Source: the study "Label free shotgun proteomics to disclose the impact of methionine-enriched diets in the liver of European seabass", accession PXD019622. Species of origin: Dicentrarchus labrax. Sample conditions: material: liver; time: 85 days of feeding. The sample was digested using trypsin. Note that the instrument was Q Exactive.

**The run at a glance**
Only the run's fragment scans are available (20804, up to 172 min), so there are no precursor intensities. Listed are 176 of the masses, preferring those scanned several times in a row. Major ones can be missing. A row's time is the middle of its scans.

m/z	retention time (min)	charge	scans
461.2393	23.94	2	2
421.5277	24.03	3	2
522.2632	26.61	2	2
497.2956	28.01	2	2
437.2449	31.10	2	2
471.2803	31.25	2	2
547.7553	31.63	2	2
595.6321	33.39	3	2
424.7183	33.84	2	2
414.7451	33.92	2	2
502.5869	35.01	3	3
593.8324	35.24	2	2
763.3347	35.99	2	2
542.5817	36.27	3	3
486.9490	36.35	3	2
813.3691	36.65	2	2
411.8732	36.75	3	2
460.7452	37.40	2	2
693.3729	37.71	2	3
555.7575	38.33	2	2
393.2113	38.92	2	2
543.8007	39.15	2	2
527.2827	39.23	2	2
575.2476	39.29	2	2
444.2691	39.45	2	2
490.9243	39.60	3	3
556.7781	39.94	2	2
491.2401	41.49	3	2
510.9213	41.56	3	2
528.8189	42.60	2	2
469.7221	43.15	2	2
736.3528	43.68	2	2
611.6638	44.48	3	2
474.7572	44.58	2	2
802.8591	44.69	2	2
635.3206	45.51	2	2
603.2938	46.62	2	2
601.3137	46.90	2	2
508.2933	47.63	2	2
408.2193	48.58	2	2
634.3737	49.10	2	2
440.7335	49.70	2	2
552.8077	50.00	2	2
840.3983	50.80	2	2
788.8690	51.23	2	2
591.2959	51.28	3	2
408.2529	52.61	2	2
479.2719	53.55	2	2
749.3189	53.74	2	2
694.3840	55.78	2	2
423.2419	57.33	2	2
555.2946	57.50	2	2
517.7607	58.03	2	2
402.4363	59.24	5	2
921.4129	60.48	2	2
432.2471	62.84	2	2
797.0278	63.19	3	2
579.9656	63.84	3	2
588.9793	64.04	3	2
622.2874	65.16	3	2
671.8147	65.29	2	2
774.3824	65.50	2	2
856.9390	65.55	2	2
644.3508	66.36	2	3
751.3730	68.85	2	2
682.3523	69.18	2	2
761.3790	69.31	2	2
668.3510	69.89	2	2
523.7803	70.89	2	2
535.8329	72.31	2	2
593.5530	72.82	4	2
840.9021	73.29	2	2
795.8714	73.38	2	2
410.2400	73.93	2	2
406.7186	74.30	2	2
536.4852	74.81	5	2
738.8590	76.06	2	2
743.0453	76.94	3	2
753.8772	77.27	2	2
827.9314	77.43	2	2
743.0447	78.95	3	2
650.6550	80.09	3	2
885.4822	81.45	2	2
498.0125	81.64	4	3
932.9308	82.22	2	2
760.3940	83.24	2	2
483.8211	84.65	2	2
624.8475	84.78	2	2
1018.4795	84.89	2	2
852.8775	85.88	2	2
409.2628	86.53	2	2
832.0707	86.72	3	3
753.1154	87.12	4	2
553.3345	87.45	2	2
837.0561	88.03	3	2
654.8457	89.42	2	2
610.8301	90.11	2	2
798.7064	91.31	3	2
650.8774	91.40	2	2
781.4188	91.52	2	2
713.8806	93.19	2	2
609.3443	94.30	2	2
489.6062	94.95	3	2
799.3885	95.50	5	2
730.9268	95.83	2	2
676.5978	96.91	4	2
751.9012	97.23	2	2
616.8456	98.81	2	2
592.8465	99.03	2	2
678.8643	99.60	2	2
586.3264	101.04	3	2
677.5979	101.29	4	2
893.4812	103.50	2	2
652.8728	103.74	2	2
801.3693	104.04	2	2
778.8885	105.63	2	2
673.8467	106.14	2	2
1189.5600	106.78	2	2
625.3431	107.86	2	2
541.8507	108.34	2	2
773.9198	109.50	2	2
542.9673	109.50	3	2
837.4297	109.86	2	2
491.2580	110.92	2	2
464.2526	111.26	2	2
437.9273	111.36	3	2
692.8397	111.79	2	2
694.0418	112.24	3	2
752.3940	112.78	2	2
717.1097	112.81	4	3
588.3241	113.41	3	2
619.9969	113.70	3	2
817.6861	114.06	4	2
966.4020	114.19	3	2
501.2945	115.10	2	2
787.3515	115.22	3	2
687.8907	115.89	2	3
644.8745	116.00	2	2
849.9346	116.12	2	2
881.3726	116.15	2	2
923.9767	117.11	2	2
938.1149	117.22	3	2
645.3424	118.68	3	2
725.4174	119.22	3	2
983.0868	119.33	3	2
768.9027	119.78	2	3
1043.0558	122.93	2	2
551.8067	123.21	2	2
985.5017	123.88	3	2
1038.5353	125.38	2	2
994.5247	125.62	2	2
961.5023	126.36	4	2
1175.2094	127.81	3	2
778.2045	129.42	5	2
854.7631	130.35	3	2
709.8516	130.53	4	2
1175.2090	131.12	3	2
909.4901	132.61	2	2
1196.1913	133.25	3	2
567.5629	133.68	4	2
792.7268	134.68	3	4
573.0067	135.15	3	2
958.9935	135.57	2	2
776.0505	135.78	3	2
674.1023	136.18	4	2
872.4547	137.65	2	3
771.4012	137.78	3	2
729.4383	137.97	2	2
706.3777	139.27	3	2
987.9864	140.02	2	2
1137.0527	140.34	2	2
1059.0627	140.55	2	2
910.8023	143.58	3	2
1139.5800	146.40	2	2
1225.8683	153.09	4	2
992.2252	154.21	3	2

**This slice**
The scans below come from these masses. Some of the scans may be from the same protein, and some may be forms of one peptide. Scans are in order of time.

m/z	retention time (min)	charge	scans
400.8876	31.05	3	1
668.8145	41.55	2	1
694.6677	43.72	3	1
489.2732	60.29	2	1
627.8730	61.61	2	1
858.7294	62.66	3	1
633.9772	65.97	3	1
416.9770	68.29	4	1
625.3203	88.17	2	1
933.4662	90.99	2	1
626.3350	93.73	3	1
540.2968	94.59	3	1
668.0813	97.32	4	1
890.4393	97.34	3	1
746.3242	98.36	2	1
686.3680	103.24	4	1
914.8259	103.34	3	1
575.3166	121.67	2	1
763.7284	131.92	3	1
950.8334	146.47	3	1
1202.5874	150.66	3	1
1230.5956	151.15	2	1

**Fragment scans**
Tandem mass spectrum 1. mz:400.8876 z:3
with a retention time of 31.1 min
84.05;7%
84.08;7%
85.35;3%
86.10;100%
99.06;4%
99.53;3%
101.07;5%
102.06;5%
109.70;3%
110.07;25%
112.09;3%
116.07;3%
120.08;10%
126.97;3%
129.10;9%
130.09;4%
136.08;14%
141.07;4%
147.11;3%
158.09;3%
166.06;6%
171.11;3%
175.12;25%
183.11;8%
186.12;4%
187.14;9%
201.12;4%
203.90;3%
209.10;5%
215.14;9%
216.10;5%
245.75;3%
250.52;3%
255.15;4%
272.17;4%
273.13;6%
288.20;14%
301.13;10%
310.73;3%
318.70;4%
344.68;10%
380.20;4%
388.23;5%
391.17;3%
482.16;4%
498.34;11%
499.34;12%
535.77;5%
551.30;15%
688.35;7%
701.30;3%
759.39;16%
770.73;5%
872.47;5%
Peptide matches:
* LNTLAHYNVR [65%]
* INTLAHYNVR [30%]
I/L variants: identical fragment masses.
Source protein: Plexin b2a, tandem duplicate 1 (LOC127358667, A0A8C4EG40)
Peak labels, taking the likeliest candidate: 86.10 imm L/I; 110.07 imm H; 112.09 imm R-17; 136.08 imm Y; 158.09 y1-17; 175.12 y1; 187.14 internal TL-28; 209.10 internal AH; 215.14 internal TL; 216.10 internal NT; 273.13 internal HY-28; 301.13 internal HY; 344.68 y5(2+); 380.20 y6(2+); 388.23 y3; 535.77 y9-17(2+); 551.30 y4; 688.35 y5; 759.39 y6; 872.47 y7

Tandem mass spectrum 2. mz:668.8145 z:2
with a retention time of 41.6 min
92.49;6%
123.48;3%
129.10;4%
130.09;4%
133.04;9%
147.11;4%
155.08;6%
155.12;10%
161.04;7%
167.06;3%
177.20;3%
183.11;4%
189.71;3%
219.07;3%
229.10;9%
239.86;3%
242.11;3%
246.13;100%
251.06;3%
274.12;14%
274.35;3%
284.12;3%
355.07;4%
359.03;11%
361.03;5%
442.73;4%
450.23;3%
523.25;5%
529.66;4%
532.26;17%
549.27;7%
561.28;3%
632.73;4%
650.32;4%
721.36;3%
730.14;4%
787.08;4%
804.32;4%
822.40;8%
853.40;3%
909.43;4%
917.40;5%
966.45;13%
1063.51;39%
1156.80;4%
Peptide matches:
* C(cam)LPGSTATC(cam)ELK [99%]
Source protein: UPAR/Ly6 domain-containing protein (A0A8C4ERB7)
Peak labels: 129.10 y1-18; 130.09 y1-17; 133.04 a1; 147.11 y1; 155.08 internal PG; 242.11 internal PGS; 246.13 a2; 274.12 b2; 523.25 y10-18(2+); 532.26 y10(2+); 549.27 y4; 650.32 y5; 721.36 y6; 822.40 y7; 909.43 y8; 966.45 y9; 1063.51 y10

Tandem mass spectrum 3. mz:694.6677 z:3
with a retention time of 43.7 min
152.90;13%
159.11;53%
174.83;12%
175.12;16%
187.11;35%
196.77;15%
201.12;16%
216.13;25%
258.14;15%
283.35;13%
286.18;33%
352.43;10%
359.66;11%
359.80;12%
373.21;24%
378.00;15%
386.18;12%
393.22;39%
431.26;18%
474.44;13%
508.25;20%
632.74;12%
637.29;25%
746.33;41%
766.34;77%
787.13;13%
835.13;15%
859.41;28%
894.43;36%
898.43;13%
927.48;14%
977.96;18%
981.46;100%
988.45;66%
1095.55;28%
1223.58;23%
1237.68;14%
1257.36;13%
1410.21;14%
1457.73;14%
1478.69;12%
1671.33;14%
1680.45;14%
Peptide matches:
* KGESQTDIEISKEEDFAR [90%]
Source protein: T-complex protein 1 subunit gamma (cct3, A0A8P4GF24)
Peak labels: 175.12 y1; 201.12 internal IS; 216.13 internal SK; 258.14 internal KE; 393.22 y3; 508.25 y4; 637.29 y5; 746.33 b7; 766.34 y6; 859.41 b8; 894.43 y7; 981.46 y8; 988.45 b9; 1223.58 y10

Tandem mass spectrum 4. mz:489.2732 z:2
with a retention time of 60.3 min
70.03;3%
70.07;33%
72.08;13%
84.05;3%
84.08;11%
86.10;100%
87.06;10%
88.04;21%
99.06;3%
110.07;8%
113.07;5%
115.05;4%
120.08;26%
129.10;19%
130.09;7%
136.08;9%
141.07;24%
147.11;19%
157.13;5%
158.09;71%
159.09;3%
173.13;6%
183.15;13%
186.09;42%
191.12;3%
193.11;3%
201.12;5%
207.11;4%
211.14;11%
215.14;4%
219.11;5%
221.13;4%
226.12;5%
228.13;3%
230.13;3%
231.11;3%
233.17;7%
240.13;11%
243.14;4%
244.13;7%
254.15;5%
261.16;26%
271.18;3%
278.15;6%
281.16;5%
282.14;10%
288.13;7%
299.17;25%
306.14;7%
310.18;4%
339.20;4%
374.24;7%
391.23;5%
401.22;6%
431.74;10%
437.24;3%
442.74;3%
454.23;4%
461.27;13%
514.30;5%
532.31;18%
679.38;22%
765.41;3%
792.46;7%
Peptide matches:
* NALFASINK [99%]
Source protein: Adenylyl cyclase-associated protein (cap1, A0A8C4HAI2)
Peak labels: 84.08 imm K-17; 86.10 imm L/I; 87.06 a1; 120.08 imm F; 129.10 y1-18; 130.09 y1-17; 147.11 y1; 158.09 a2; 173.13 internal SI-28; 186.09 b2; 191.12 internal FA-28; 201.12 internal SI; 219.11 internal FA; 228.13 internal IN; 243.14 y2-18; 244.13 y2-17; 261.16 y2; 271.18 a3; 281.16 b3-18; 282.14 b3-17; 288.13 internal FAS-18; 299.17 b3; 306.14 internal FAS; 374.24 y3; 461.27 y4; 514.30 y5-18; 532.31 y5; 679.38 y6; 792.46 y7

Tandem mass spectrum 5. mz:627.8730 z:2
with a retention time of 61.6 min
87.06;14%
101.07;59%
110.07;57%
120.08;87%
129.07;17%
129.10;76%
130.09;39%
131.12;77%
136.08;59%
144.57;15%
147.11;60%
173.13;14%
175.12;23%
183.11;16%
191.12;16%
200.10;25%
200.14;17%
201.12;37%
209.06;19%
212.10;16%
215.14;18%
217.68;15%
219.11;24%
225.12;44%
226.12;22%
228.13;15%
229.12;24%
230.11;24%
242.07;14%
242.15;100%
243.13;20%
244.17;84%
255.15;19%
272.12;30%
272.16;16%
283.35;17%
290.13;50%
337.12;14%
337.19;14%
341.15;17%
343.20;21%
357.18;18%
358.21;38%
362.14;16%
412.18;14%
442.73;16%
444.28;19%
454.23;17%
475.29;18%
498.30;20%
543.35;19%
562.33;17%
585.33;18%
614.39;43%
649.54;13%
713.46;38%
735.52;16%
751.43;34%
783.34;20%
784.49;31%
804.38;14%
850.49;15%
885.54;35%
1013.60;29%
Peptide matches:
* LQQTAVAVSLPK [99%]
Source protein: Serpin H1 (serpinh1a, A0A8C4EBU5)
Peak labels: 101.07 imm Q; 129.10 y1-18; 130.09 y1-17; 147.11 y1; 225.12 b2-17; 242.15 b2; 244.17 y2; 272.16 internal TAV; 343.20 internal TAVA; 444.28 y4; 454.23 b4-17; 498.30 y10-18(2+); 543.35 y5; 562.33 y11-18(2+); 614.39 y6; 713.46 y7; 784.49 y8; 885.54 y9; 1013.60 y10

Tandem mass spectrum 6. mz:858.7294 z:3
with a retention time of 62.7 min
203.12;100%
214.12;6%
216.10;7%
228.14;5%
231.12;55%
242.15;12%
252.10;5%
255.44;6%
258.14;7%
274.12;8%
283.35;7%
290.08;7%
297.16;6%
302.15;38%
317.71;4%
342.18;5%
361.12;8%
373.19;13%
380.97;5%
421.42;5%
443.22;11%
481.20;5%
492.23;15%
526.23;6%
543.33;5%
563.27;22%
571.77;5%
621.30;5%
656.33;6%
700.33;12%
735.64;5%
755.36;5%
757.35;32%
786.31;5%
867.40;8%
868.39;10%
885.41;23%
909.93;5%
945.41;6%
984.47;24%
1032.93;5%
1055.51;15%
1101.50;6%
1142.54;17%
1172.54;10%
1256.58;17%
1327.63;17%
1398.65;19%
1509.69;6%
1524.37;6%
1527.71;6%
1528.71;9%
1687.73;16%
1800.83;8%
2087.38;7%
Peptide matches:
* MVAAATNNLC(cam)EAANSAVQGHASEEK via the M+1 peak [90%]
Source protein: Talin 1 (A0A8C4IDA6)
Peak labels: 203.12 a2; 214.12 internal AAA; 216.10 internal TN; 228.14 internal NL; 231.12 b2; 242.15 internal VAA; 258.14 y2-18; 274.12 internal LC(cam); 290.08 internal C(cam)E; 302.15 b3; 342.18 internal NNL; 361.12 internal C(cam)EA; 373.19 b4; 443.22 internal TNNL; 492.23 y4; 563.27 y5; 571.77 y11(2+); 700.33 y6; 757.35 y7; 867.40 y8-18; 868.39 y8-17; 885.41 y8; 984.47 y9; 1055.51 y10; 1142.54 y11; 1256.58 y12; 1327.63 y13; 1398.65 y14; 1509.69 y15-18; 1527.71 y15; 1528.71 y15 iso1; 1687.73 y16; 1800.83 y17

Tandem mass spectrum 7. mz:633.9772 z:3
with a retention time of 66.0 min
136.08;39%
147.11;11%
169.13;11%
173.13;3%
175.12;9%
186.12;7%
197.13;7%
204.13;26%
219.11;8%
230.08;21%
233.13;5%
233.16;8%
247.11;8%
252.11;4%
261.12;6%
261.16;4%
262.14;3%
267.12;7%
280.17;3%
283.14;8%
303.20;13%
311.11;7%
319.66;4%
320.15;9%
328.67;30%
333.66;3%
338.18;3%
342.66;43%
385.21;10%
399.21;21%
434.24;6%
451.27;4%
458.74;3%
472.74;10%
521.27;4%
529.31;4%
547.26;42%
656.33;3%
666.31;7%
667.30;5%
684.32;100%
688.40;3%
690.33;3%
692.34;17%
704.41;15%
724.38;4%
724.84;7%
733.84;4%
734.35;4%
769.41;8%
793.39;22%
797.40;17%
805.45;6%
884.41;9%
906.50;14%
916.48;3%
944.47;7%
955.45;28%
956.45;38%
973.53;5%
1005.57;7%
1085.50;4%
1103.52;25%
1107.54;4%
Peptide matches:
* QRFDHIFYTGNSMVGK [99%]
Source protein: Aldehyde dehydrogenase (aldh3a2b, A0A8C4D9G3)
Peak labels: 136.08 imm Y; 147.11 y1; 186.12 y2-18; 204.13 y2; 233.16 internal IF-28; 261.16 internal IF; 303.20 y3; 333.66 b5-18(2+); 342.66 b5(2+); 399.21 b6(2+); 434.24 y4; 472.74 b7(2+); 521.27 y5; 547.26 b4; 656.33 a5; 666.31 b5-18; 667.30 b5-17; 684.32 b5; 690.33 b11(2+); 692.34 y7; 724.84 b12-18(2+); 733.84 b12(2+); 734.35 b12(2+) iso1; 769.41 a6; 793.39 y8; 797.40 b6; 916.48 a7; 944.47 b7; 956.45 y9; 1085.50 y10-18; 1103.52 y10; 1107.54 b8
Apparently also in the isolation window: YM(ox)AC(cam)C(cam)LLYR [z=2] - 175.12 y1; 311.11 b2; 338.18 y2; 451.27 y3; 724.38 y5; 884.41 y6; 955.45 y7

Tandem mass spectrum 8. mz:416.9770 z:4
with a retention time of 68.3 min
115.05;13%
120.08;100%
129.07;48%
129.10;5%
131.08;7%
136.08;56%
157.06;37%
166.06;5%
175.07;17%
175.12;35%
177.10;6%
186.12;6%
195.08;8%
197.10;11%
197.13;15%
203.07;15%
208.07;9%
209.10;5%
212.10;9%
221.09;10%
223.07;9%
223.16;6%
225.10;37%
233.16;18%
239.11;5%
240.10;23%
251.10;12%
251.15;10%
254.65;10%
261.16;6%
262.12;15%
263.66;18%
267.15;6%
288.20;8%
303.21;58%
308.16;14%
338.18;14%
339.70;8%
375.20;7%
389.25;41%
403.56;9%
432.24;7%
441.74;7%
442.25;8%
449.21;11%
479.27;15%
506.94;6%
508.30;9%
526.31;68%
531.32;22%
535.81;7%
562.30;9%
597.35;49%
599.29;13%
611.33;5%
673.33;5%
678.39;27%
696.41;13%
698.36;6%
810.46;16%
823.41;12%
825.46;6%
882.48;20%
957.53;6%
Peptide matches:
* EQISHLFNVAHTLR [99%]
Source protein: Multifunctional protein CAD (cad, A0A8C4HKD8)
Peak labels: 120.08 imm F; 175.12 y1; 186.12 y3-18(2+); 197.10 internal SH-28; 209.10 internal AH; 223.16 internal HL-28; 225.10 internal SH; 233.16 internal LF-28; 239.11 internal HT; 240.10 b2-18; 251.15 internal HL; 254.65 y4-18(2+); 261.16 internal LF; 262.12 internal FN; 263.66 y4(2+); 288.20 y2; 338.18 internal ISH; 375.20 internal LFN; 389.25 y3; 432.24 y11(3+); 479.27 y8(2+); 508.30 y4-18; 526.31 y4; 535.81 y9(2+); 597.35 y5; 696.41 y6; 810.46 y7; 957.53 y8

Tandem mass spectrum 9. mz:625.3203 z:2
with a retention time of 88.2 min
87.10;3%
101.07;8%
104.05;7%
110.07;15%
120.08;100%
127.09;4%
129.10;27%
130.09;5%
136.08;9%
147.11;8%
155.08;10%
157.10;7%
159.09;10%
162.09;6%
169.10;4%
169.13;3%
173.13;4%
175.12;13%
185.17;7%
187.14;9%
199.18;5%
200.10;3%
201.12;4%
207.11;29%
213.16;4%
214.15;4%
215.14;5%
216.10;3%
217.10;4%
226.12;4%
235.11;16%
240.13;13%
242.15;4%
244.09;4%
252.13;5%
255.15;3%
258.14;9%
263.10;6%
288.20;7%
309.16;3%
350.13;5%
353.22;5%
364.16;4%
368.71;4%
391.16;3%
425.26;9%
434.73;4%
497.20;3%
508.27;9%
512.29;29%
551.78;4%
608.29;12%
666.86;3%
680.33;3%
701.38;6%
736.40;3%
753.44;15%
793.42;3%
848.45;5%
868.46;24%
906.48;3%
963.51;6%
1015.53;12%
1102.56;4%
Peptide matches:
* FSFDQLSHLR [99%]
Source protein: Aldehyde dehydrogenase (aldh3a2b, A0A8C4D9G3)
Peak labels: 101.07 imm Q; 110.07 imm H; 120.08 imm F; 173.13 internal LS-28; 175.12 y1; 201.12 internal LS; 207.11 a2; 214.15 internal QL-28; 216.10 internal DQ-28; 217.10 b2-18; 235.11 b2; 242.15 internal QL; 244.09 internal DQ; 263.10 internal FD; 288.20 y2; 350.13 internal SFD; 364.16 b3-18; 368.71 y6-17(2+); 391.16 internal FDQ; 425.26 y3; 434.73 y7(2+); 497.20 b4; 508.27 y8(2+); 512.29 y4; 551.78 y9(2+); 736.40 y6-17; 753.44 y6; 868.46 y7; 1015.53 y8; 1102.56 y9

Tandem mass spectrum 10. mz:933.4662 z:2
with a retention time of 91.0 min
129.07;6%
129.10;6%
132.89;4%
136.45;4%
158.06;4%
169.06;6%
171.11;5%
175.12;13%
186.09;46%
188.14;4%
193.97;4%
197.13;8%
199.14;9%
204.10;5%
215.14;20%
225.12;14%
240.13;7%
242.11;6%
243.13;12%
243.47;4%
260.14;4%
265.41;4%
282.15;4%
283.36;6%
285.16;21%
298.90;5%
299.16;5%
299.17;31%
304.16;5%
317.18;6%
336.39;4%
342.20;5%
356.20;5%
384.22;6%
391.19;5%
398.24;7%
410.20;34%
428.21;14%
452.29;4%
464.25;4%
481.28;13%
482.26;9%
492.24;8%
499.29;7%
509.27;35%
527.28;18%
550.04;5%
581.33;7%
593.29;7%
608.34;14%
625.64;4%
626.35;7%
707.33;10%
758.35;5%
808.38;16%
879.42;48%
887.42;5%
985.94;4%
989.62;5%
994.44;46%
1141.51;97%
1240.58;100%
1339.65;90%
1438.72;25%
Peptide matches:
* ELGQVVVFDATNTTSER [99%]
Source protein: 6-phosphofructo-2-kinase domain-containing protein (LOC127377953, A0A8P4FVF3)
Peak labels: 171.11 internal LG; 175.12 y1; 186.09 internal GQ; 199.14 internal VV; 215.14 a2; 225.12 b2-18; 243.13 b2; 282.15 b3-18; 285.16 internal GQV; 299.17 internal LGQ; 304.16 y2; 384.22 internal GQVV; 391.19 y3; 398.24 internal LGQV; 410.20 b4-18; 428.21 b4; 492.24 y4; 499.29 a5; 509.27 b5-18; 527.28 b5; 593.29 y5; 608.34 b6-18; 626.35 b6; 707.33 y6; 808.38 y7; 879.42 y8; 994.44 y9; 1141.51 y10; 1240.58 y11; 1339.65 y12; 1438.72 y13

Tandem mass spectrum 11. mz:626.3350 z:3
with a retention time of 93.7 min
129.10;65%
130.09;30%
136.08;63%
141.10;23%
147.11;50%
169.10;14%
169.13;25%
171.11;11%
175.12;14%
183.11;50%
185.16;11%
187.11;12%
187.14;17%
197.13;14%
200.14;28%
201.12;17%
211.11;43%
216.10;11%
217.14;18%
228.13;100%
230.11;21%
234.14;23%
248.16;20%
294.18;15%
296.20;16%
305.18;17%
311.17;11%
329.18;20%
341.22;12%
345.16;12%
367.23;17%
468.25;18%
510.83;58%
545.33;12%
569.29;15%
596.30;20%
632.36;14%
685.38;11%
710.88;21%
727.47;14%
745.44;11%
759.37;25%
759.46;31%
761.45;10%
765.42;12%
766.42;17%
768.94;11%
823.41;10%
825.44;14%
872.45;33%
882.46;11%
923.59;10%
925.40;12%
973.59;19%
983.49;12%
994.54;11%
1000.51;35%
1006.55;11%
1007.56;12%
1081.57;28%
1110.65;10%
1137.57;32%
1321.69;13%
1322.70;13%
Peptide matches:
* LNTQVALHQLYQYASK [99%]
Source protein: Plexin b2a, tandem duplicate 1 (LOC127358667, A0A8C4EG40)
Peak labels: 129.10 y1-18; 130.09 y1-17; 136.08 imm Y; 147.11 y1; 171.11 internal VA; 200.14 a2; 211.11 b2-17; 216.10 internal NT; 228.13 b2; 230.11 internal TQ; 234.14 y2; 305.18 y3; 311.17 b3-18; 329.18 b3; 468.25 y4; 569.29 y9(2+); 596.30 y5; 710.88 y12(2+); 759.37 y6; 825.44 y14(2+); 872.45 y7; 882.46 y15(2+); 983.49 y8-17; 1000.51 y8; 1137.57 y9; 1321.69 y11; 1322.70 y11 iso1

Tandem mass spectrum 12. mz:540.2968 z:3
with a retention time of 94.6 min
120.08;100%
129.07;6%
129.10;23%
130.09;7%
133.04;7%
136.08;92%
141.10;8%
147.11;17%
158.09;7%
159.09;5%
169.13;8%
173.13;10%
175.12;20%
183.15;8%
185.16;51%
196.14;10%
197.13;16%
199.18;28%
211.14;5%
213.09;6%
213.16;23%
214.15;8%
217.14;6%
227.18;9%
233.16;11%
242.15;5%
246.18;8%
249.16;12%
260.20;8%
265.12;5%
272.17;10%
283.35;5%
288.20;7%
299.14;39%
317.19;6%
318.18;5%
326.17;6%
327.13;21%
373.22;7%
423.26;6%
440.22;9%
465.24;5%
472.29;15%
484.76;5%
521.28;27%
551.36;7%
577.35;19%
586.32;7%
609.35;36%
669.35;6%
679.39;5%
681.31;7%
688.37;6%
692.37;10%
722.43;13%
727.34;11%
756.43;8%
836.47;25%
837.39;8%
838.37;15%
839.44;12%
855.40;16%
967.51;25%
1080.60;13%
Peptide matches:
* IVYYLMNIHVTPR [99%]
Source protein: 6-phosphofructo-2-kinase domain-containing protein (LOC127377953, A0A8P4FVF3)
Peak labels: 136.08 imm Y; 158.09 y1-17; 175.12 y1; 185.16 a2; 213.16 b2; 272.17 y2; 373.22 y3; 440.22 internal YYL; 472.29 y4; 609.35 y5; 722.43 y6; 836.47 y7; 967.51 y8; 1080.60 y9

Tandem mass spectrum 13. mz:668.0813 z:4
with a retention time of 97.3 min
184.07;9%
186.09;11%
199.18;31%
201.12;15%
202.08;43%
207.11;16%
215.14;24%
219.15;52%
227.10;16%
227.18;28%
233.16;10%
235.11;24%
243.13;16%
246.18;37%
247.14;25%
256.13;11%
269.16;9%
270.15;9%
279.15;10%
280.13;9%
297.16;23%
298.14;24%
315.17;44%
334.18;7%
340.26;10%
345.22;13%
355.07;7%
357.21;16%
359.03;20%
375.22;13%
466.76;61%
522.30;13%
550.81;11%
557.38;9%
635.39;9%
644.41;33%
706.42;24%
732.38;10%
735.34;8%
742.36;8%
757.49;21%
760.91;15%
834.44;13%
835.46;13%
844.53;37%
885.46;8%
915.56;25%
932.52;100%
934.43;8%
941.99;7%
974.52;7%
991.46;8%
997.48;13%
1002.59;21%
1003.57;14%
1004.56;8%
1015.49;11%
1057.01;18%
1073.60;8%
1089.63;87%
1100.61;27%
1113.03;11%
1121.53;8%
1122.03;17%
Peptide matches:
* NSLLEDDNTFHLVRPADEIDEVK [99%]
Source protein: Plexin b2a, tandem duplicate 1 (LOC127358667, A0A8C4EG40)
Peak labels: 184.07 b2-18; 202.08 b2; 246.18 y2; 297.16 b3-18; 298.14 b3-17; 315.17 b3; 357.21 y3-18; 375.22 y3; 732.38 y6; 760.91 y13(2+); 834.44 y14(2+); 941.99 y16(2+); 997.48 y9-18; 1015.49 y9; 1057.01 y18(2+); 1113.03 y19-17(2+); 1121.53 y19(2+); 1122.03 y19(2+) iso1

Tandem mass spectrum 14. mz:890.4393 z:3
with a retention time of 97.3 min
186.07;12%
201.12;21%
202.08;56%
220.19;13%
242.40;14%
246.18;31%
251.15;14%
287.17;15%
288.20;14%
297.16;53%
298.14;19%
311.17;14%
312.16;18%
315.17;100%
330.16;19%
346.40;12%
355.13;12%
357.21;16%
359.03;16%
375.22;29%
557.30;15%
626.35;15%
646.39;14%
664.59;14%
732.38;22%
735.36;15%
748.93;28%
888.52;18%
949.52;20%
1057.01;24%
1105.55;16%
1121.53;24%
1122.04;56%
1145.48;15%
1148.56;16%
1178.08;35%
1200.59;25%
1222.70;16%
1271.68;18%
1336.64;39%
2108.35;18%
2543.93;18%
Same neutral mass as scan 13, at another charge and at about the same time. The peaks in common include that scan's b2, b3, y2, y3, y6, y18(2+) and y19(2+).
Peptide matches:
* NSLLEDDNTFHLVRPADEIDEVK [90%]
Source protein: Plexin b2a, tandem duplicate 1 (LOC127358667, A0A8C4EG40)
Peak labels: 201.12 internal SL; 202.08 b2; 246.18 y2; 251.15 internal HL; 287.17 a3; 297.16 b3-18; 298.14 b3-17; 315.17 b3; 357.21 y3-18; 375.22 y3; 557.30 b5; 732.38 y6; 1057.01 y18(2+); 1121.53 y19(2+); 1122.04 y19(2+) iso1; 1178.08 y20(2+)

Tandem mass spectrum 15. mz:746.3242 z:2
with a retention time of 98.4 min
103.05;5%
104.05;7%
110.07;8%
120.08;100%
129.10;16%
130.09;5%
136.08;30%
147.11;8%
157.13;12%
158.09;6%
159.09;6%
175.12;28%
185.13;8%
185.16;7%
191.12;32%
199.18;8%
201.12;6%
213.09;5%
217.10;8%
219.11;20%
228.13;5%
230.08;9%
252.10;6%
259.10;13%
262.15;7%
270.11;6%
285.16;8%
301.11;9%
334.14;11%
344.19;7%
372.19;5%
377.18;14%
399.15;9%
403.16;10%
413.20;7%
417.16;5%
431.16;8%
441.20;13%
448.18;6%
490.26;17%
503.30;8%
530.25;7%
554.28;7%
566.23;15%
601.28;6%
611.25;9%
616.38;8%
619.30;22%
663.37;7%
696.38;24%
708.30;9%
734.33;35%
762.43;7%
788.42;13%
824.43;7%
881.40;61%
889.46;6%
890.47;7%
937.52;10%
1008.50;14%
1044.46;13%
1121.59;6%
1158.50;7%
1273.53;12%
Peptide matches:
* FADNYFDEISDR [99%]
Source protein: TLDc domain-containing protein (si:ch211-197g15.9, A0A8C4HM13)
Peak labels: 120.08 imm F; 136.08 imm Y; 158.09 y1-17; 175.12 y1; 191.12 a2; 201.12 internal IS; 219.11 b2; 230.08 internal DN; 301.11 internal ADN; 334.14 b3; 377.18 y3; 431.16 b4-17; 441.20 y7(2+); 448.18 b4; 490.26 y4; 611.25 b5; 619.30 y5; 734.33 y6; 881.40 y7; 1044.46 y8; 1158.50 y9; 1273.53 y10

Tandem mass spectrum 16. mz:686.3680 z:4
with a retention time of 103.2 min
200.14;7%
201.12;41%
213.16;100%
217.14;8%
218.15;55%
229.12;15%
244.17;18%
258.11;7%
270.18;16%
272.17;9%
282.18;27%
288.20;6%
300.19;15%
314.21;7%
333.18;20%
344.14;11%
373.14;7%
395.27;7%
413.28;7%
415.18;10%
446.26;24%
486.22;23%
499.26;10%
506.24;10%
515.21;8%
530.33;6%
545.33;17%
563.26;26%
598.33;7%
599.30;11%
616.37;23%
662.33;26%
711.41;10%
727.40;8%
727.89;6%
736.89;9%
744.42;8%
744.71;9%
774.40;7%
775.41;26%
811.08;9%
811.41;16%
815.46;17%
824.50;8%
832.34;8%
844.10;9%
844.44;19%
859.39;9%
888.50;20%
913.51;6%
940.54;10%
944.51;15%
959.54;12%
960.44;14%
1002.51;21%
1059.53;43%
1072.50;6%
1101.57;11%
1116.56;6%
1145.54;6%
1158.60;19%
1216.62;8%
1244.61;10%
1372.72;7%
Peptide matches:
* VLVSLLTAGRDESDKVDEAQAVLDAK [90%]
Source protein: Annexin (anxa4, A0A8P4KQ98)
Peak labels: 200.14 y2-18; 201.12 y2-17; 213.16 b2; 218.15 y2; 282.18 internal LVS-18; 300.19 internal LVS; 314.21 internal SLL; 333.18 y3; 413.28 internal LVSL; 446.26 y4; 545.33 y5; 616.37 y6; 727.40 y7-17; 744.42 y7; 811.08 y23(3+); 811.41 y23(3+) iso1; 815.46 y8; 844.10 y24(3+); 844.44 y24(3+) iso1; 944.51 y9; 1059.53 y10; 1158.60 y11
Apparently also in the isolation window: DIDAAILVGSM(ox)PR [z=2] - 229.12 b2; 272.17 y2; 344.14 b3; 415.18 b4; 486.22 b5; 506.24 y4; 563.26 y5; 599.30 b6; 662.33 y6; 775.41 y7; 888.50 y8; 959.54 y9

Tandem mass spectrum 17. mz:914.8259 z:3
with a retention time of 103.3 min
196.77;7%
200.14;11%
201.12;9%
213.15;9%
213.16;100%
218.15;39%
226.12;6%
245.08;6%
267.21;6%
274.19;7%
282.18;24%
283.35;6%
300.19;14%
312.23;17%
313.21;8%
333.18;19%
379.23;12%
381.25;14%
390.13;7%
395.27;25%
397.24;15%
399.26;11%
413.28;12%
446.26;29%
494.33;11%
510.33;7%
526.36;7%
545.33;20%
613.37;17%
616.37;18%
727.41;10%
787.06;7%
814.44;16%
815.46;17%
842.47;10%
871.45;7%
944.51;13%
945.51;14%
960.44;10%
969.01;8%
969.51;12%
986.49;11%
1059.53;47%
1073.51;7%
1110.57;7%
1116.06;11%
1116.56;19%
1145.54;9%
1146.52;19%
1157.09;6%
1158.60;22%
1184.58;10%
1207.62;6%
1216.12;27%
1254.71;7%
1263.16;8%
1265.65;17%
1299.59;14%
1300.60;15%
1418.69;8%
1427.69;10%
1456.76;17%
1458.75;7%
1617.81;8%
The same neutral mass as scan 16, in a different charge state and at about the same time. Shared peaks include scan 16's y3, y4, y5, y6, y8, y9, y10 and y11.
Peptide matches:
* VLVSLLTAGRDESDKVDEAQAVLDAK [99%]
Source protein: Annexin (anxa4, A0A8P4KQ98)
Peak labels: 200.14 y2-18; 201.12 y2-17; 213.16 b2; 218.15 y2; 245.08 internal DE; 282.18 internal LVS-18; 300.19 internal LVS; 312.23 b3; 333.18 y3; 381.25 b4-18; 399.26 b4; 413.28 internal LVSL; 446.26 y4; 494.33 b5-18; 545.33 y5; 616.37 y6; 727.41 y7-17; 815.46 y8; 842.47 b16(2+); 944.51 y9; 945.51 y9 iso1; 1059.53 y10; 1116.06 y21(2+); 1116.56 y21(2+) iso1; 1158.60 y11; 1207.62 y23-17(2+); 1216.12 y23(2+); 1254.71 b12; 1263.16 b24(2+); 1265.65 y24(2+); 1456.76 b14; 1617.81 y15

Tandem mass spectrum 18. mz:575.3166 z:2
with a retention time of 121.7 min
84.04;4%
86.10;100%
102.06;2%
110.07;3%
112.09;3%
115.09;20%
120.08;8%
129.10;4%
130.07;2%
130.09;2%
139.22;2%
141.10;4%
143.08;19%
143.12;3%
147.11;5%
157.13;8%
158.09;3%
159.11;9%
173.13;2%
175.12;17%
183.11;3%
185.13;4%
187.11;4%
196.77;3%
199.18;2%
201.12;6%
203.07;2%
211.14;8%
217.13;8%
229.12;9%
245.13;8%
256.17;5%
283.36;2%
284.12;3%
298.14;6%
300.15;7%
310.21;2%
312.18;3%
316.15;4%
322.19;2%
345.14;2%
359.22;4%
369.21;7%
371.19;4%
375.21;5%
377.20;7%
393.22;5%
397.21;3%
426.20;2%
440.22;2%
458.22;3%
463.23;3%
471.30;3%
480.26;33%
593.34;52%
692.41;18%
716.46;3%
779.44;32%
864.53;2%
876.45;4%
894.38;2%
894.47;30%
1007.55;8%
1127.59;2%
Peptide matches:
* AALDSVLSAFR [99%]
Source protein: Probable D-lactate dehydrogenase, mitochondrial (ldhd, A0A8C4EH09)
Peak labels: 86.10 imm L/I; 112.09 imm R-17; 115.09 a2; 120.08 imm F; 143.08 b2; 157.13 internal AL-28; 158.09 y1-17; 159.11 internal SV-28; 173.13 internal LS-28; 175.12 y1; 183.11 internal LS-18; 185.13 internal AL; 187.11 internal SV; 201.12 internal LS; 203.07 internal DS; 229.12 internal LD; 256.17 b3; 298.14 internal LDS-18; 300.15 internal ALD; 316.15 internal LDS; 322.19 y2; 371.19 b4; 393.22 y3; 440.22 b5-18; 458.22 b5; 463.23 y4-17; 480.26 y4; 593.34 y5; 692.41 y6; 779.44 y7; 876.45 y8-18; 894.47 y8; 1007.55 y9

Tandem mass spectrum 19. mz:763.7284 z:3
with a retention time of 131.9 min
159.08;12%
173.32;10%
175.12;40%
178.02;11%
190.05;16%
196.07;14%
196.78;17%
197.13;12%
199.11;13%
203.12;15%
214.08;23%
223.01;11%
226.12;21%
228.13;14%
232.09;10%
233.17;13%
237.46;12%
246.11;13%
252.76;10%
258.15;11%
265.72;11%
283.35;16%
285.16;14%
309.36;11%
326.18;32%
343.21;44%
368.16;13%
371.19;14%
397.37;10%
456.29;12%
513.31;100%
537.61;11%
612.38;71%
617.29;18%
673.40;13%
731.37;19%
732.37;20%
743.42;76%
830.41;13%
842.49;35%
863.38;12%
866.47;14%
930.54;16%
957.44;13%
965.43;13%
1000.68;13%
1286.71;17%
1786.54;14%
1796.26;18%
Peptide matches:
* GSSVPQFTNSPTMIVMVGLPAR [90%]
Source protein: 6-phosphofructo-2-kinase domain-containing protein (LOC127377953, A0A8P4FVF3)
Peak labels: 175.12 y1; 197.13 internal VP; 199.11 internal PT; 214.08 b3-18; 226.12 internal PQ; 232.09 b3; 326.18 y3-17; 343.21 y3; 371.19 internal SSVP; 456.29 y4; 513.31 y5; 612.38 y6; 743.42 y7; 842.49 y8

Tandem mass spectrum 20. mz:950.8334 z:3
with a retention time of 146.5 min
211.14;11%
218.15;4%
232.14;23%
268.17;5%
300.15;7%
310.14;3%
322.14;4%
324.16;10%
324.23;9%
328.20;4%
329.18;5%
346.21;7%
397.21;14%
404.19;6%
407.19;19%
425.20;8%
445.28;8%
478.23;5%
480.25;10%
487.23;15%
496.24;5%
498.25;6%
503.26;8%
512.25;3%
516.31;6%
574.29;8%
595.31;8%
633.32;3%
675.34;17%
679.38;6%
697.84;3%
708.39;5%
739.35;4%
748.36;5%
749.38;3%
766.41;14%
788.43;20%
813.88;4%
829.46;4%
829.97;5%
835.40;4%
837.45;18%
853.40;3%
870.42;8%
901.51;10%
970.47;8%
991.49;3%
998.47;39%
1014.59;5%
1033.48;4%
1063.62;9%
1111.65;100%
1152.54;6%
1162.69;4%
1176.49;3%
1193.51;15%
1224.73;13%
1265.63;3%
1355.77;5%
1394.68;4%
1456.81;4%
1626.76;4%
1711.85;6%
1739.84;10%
Peptide matches:
* NSERPPPGYPGLETMLPLLLTAVGDGR [99%]
Source protein: Multifunctional protein CAD (cad, A0A8C4HKD8)
Peak labels: 211.14 internal LP; 232.14 y2; 268.17 internal PGL; 300.15 internal GLE; 324.23 internal LPL; 329.18 internal TAVG; 397.21 internal PGLE; 404.19 y4; 487.23 b4; 498.25 internal PGLET; 503.26 y5; 512.25 internal PPPGY; 574.29 y6; 633.32 b12(2+); 675.34 y7; 697.84 b13(2+); 739.35 b14-18(2+); 748.36 b14(2+); 788.43 y8; 813.88 b15(2+); 835.40 b8; 870.42 b16(2+); 901.51 y9; 970.47 a9; 998.47 b9; 1014.59 y10; 1111.65 y11; 1152.54 b11; 1224.73 y12; 1265.63 b12; 1355.77 y13; 1394.68 b13; 1456.81 y14; 1626.76 b15; 1711.85 a16; 1739.84 b16

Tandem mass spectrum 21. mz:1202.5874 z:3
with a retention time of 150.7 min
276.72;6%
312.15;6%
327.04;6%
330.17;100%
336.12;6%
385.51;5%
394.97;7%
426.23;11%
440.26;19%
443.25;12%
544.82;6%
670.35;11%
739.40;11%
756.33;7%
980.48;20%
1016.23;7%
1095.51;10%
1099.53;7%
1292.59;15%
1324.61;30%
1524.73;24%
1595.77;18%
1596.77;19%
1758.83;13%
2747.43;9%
Peptide matches:
* SELLPTVQALESMGYDLYASLGTADFYTEHGVK [90%]
Source protein: Multifunctional protein CAD (cad, A0A8C4HKD8)
Peak labels: 312.15 b3-18; 330.17 b3; 336.12 internal GYD; 426.23 internal PTVQ; 440.26 y4; 443.25 b4; 670.35 y6; 980.48 y8; 1095.51 y9; 1324.61 y12; 1524.73 y14; 1595.77 y15; 1596.77 y15 iso1; 1758.83 y16

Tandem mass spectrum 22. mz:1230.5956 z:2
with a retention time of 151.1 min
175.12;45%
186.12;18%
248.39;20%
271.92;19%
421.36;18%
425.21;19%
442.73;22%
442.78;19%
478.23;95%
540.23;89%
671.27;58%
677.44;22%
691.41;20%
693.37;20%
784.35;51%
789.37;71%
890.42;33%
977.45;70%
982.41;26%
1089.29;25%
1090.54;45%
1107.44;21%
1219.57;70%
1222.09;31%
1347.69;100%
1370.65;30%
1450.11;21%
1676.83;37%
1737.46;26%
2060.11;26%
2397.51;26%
Peptide matches:
* (pyro)-QALEDMLDTLKEISTPVDTSDR [99%]
Source protein: T-complex protein 1 subunit gamma (cct3, A0A8P4GF24)
Peak labels: 175.12 y1; 425.21 b4; 478.23 y4; 540.23 b5; 671.27 b6; 784.35 b7; 789.37 y7; 890.42 y8; 977.45 y9; 982.41 b9-18; 1090.54 y10; 1219.57 y11; 1222.09 precursor-17(2+); 1347.69 y12; 1370.65 b12; 1676.83 y15

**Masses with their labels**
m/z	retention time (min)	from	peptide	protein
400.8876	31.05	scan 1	LNTLAHYNVR (I or L uncertain)	Plexin b2a, tandem duplicate 1 (A0A8C4EG40)
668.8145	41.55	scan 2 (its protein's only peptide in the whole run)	C(cam)LPGSTATC(cam)ELK	UPAR/Ly6 domain-containing protein (A0A8C4ERB7) (rests on one peptide)
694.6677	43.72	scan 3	KGESQTDIEISKEEDFAR	cct3
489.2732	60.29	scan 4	NALFASINK	cap1
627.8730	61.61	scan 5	LQQTAVAVSLPK	serpinh1a
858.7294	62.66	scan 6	MVAAATNNLC(cam)EAANSAVQGHASEEK via the M+1 peak	Talin 1 (A0A8C4IDA6)
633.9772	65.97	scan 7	QRFDHIFYTGNSMVGK	aldh3a2b
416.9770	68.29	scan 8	EQISHLFNVAHTLR	cad
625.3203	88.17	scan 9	FSFDQLSHLR	aldh3a2b
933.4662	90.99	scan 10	ELGQVVVFDATNTTSER	6-phosphofructo-2-kinase domain-containing protein (A0A8P4FVF3)
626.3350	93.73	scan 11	LNTQVALHQLYQYASK	Plexin b2a, tandem duplicate 1 (A0A8C4EG40)
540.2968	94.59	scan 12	IVYYLMNIHVTPR	6-phosphofructo-2-kinase domain-containing protein (A0A8P4FVF3)
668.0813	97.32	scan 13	NSLLEDDNTFHLVRPADEIDEVK	Plexin b2a, tandem duplicate 1 (A0A8C4EG40)
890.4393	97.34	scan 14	NSLLEDDNTFHLVRPADEIDEVK	Plexin b2a, tandem duplicate 1 (A0A8C4EG40)
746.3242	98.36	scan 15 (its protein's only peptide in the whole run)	FADNYFDEISDR	si:ch211-197g15.9 (rests on one peptide)
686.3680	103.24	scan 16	VLVSLLTAGRDESDKVDEAQAVLDAK	anxa4
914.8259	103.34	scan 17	VLVSLLTAGRDESDKVDEAQAVLDAK	anxa4
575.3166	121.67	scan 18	AALDSVLSAFR	ldhd
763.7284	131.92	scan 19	GSSVPQFTNSPTMIVMVGLPAR	6-phosphofructo-2-kinase domain-containing protein (A0A8P4FVF3)
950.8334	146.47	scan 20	NSERPPPGYPGLETMLPLLLTAVGDGR	cad
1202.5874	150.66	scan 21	SELLPTVQALESMGYDLYASLGTADFYTEHGVK	cad
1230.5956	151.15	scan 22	(pyro)-QALEDMLDTLKEISTPVDTSDR	cct3

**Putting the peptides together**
- Scans 1, 11, 13 and 14: 3 peptides of Plexin b2a, tandem duplicate 1 (LOC127358667, A0A8C4EG40). These scans cover residues 1571-1580, 1607-1629 and 1812-1827 of its 1865 residues.
- Scans 3 and 22: 2 peptides of T-complex protein 1 subunit gamma (cct3, A0A8P4GF24). These scans cover residues 127-148 and 248-265 of its 540 residues.
- Scans 7 and 9: 2 peptides of Aldehyde dehydrogenase (aldh3a2b, A0A8C4D9G3). These scans cover residues 179-194 and 417-426 of its 508 residues.
- Scans 8, 20 and 21: 3 peptides of Multifunctional protein CAD (cad, A0A8C4HKD8). These scans cover residues 1336-1368, 1708-1734 and 1951-1964 of its 2240 residues.
- Scans 10, 12 and 19: 3 peptides of 6-phosphofructo-2-kinase domain-containing protein (LOC127377953, A0A8P4FVF3). These scans cover residues 30-51, 122-138 and 239-251 of its 470 residues.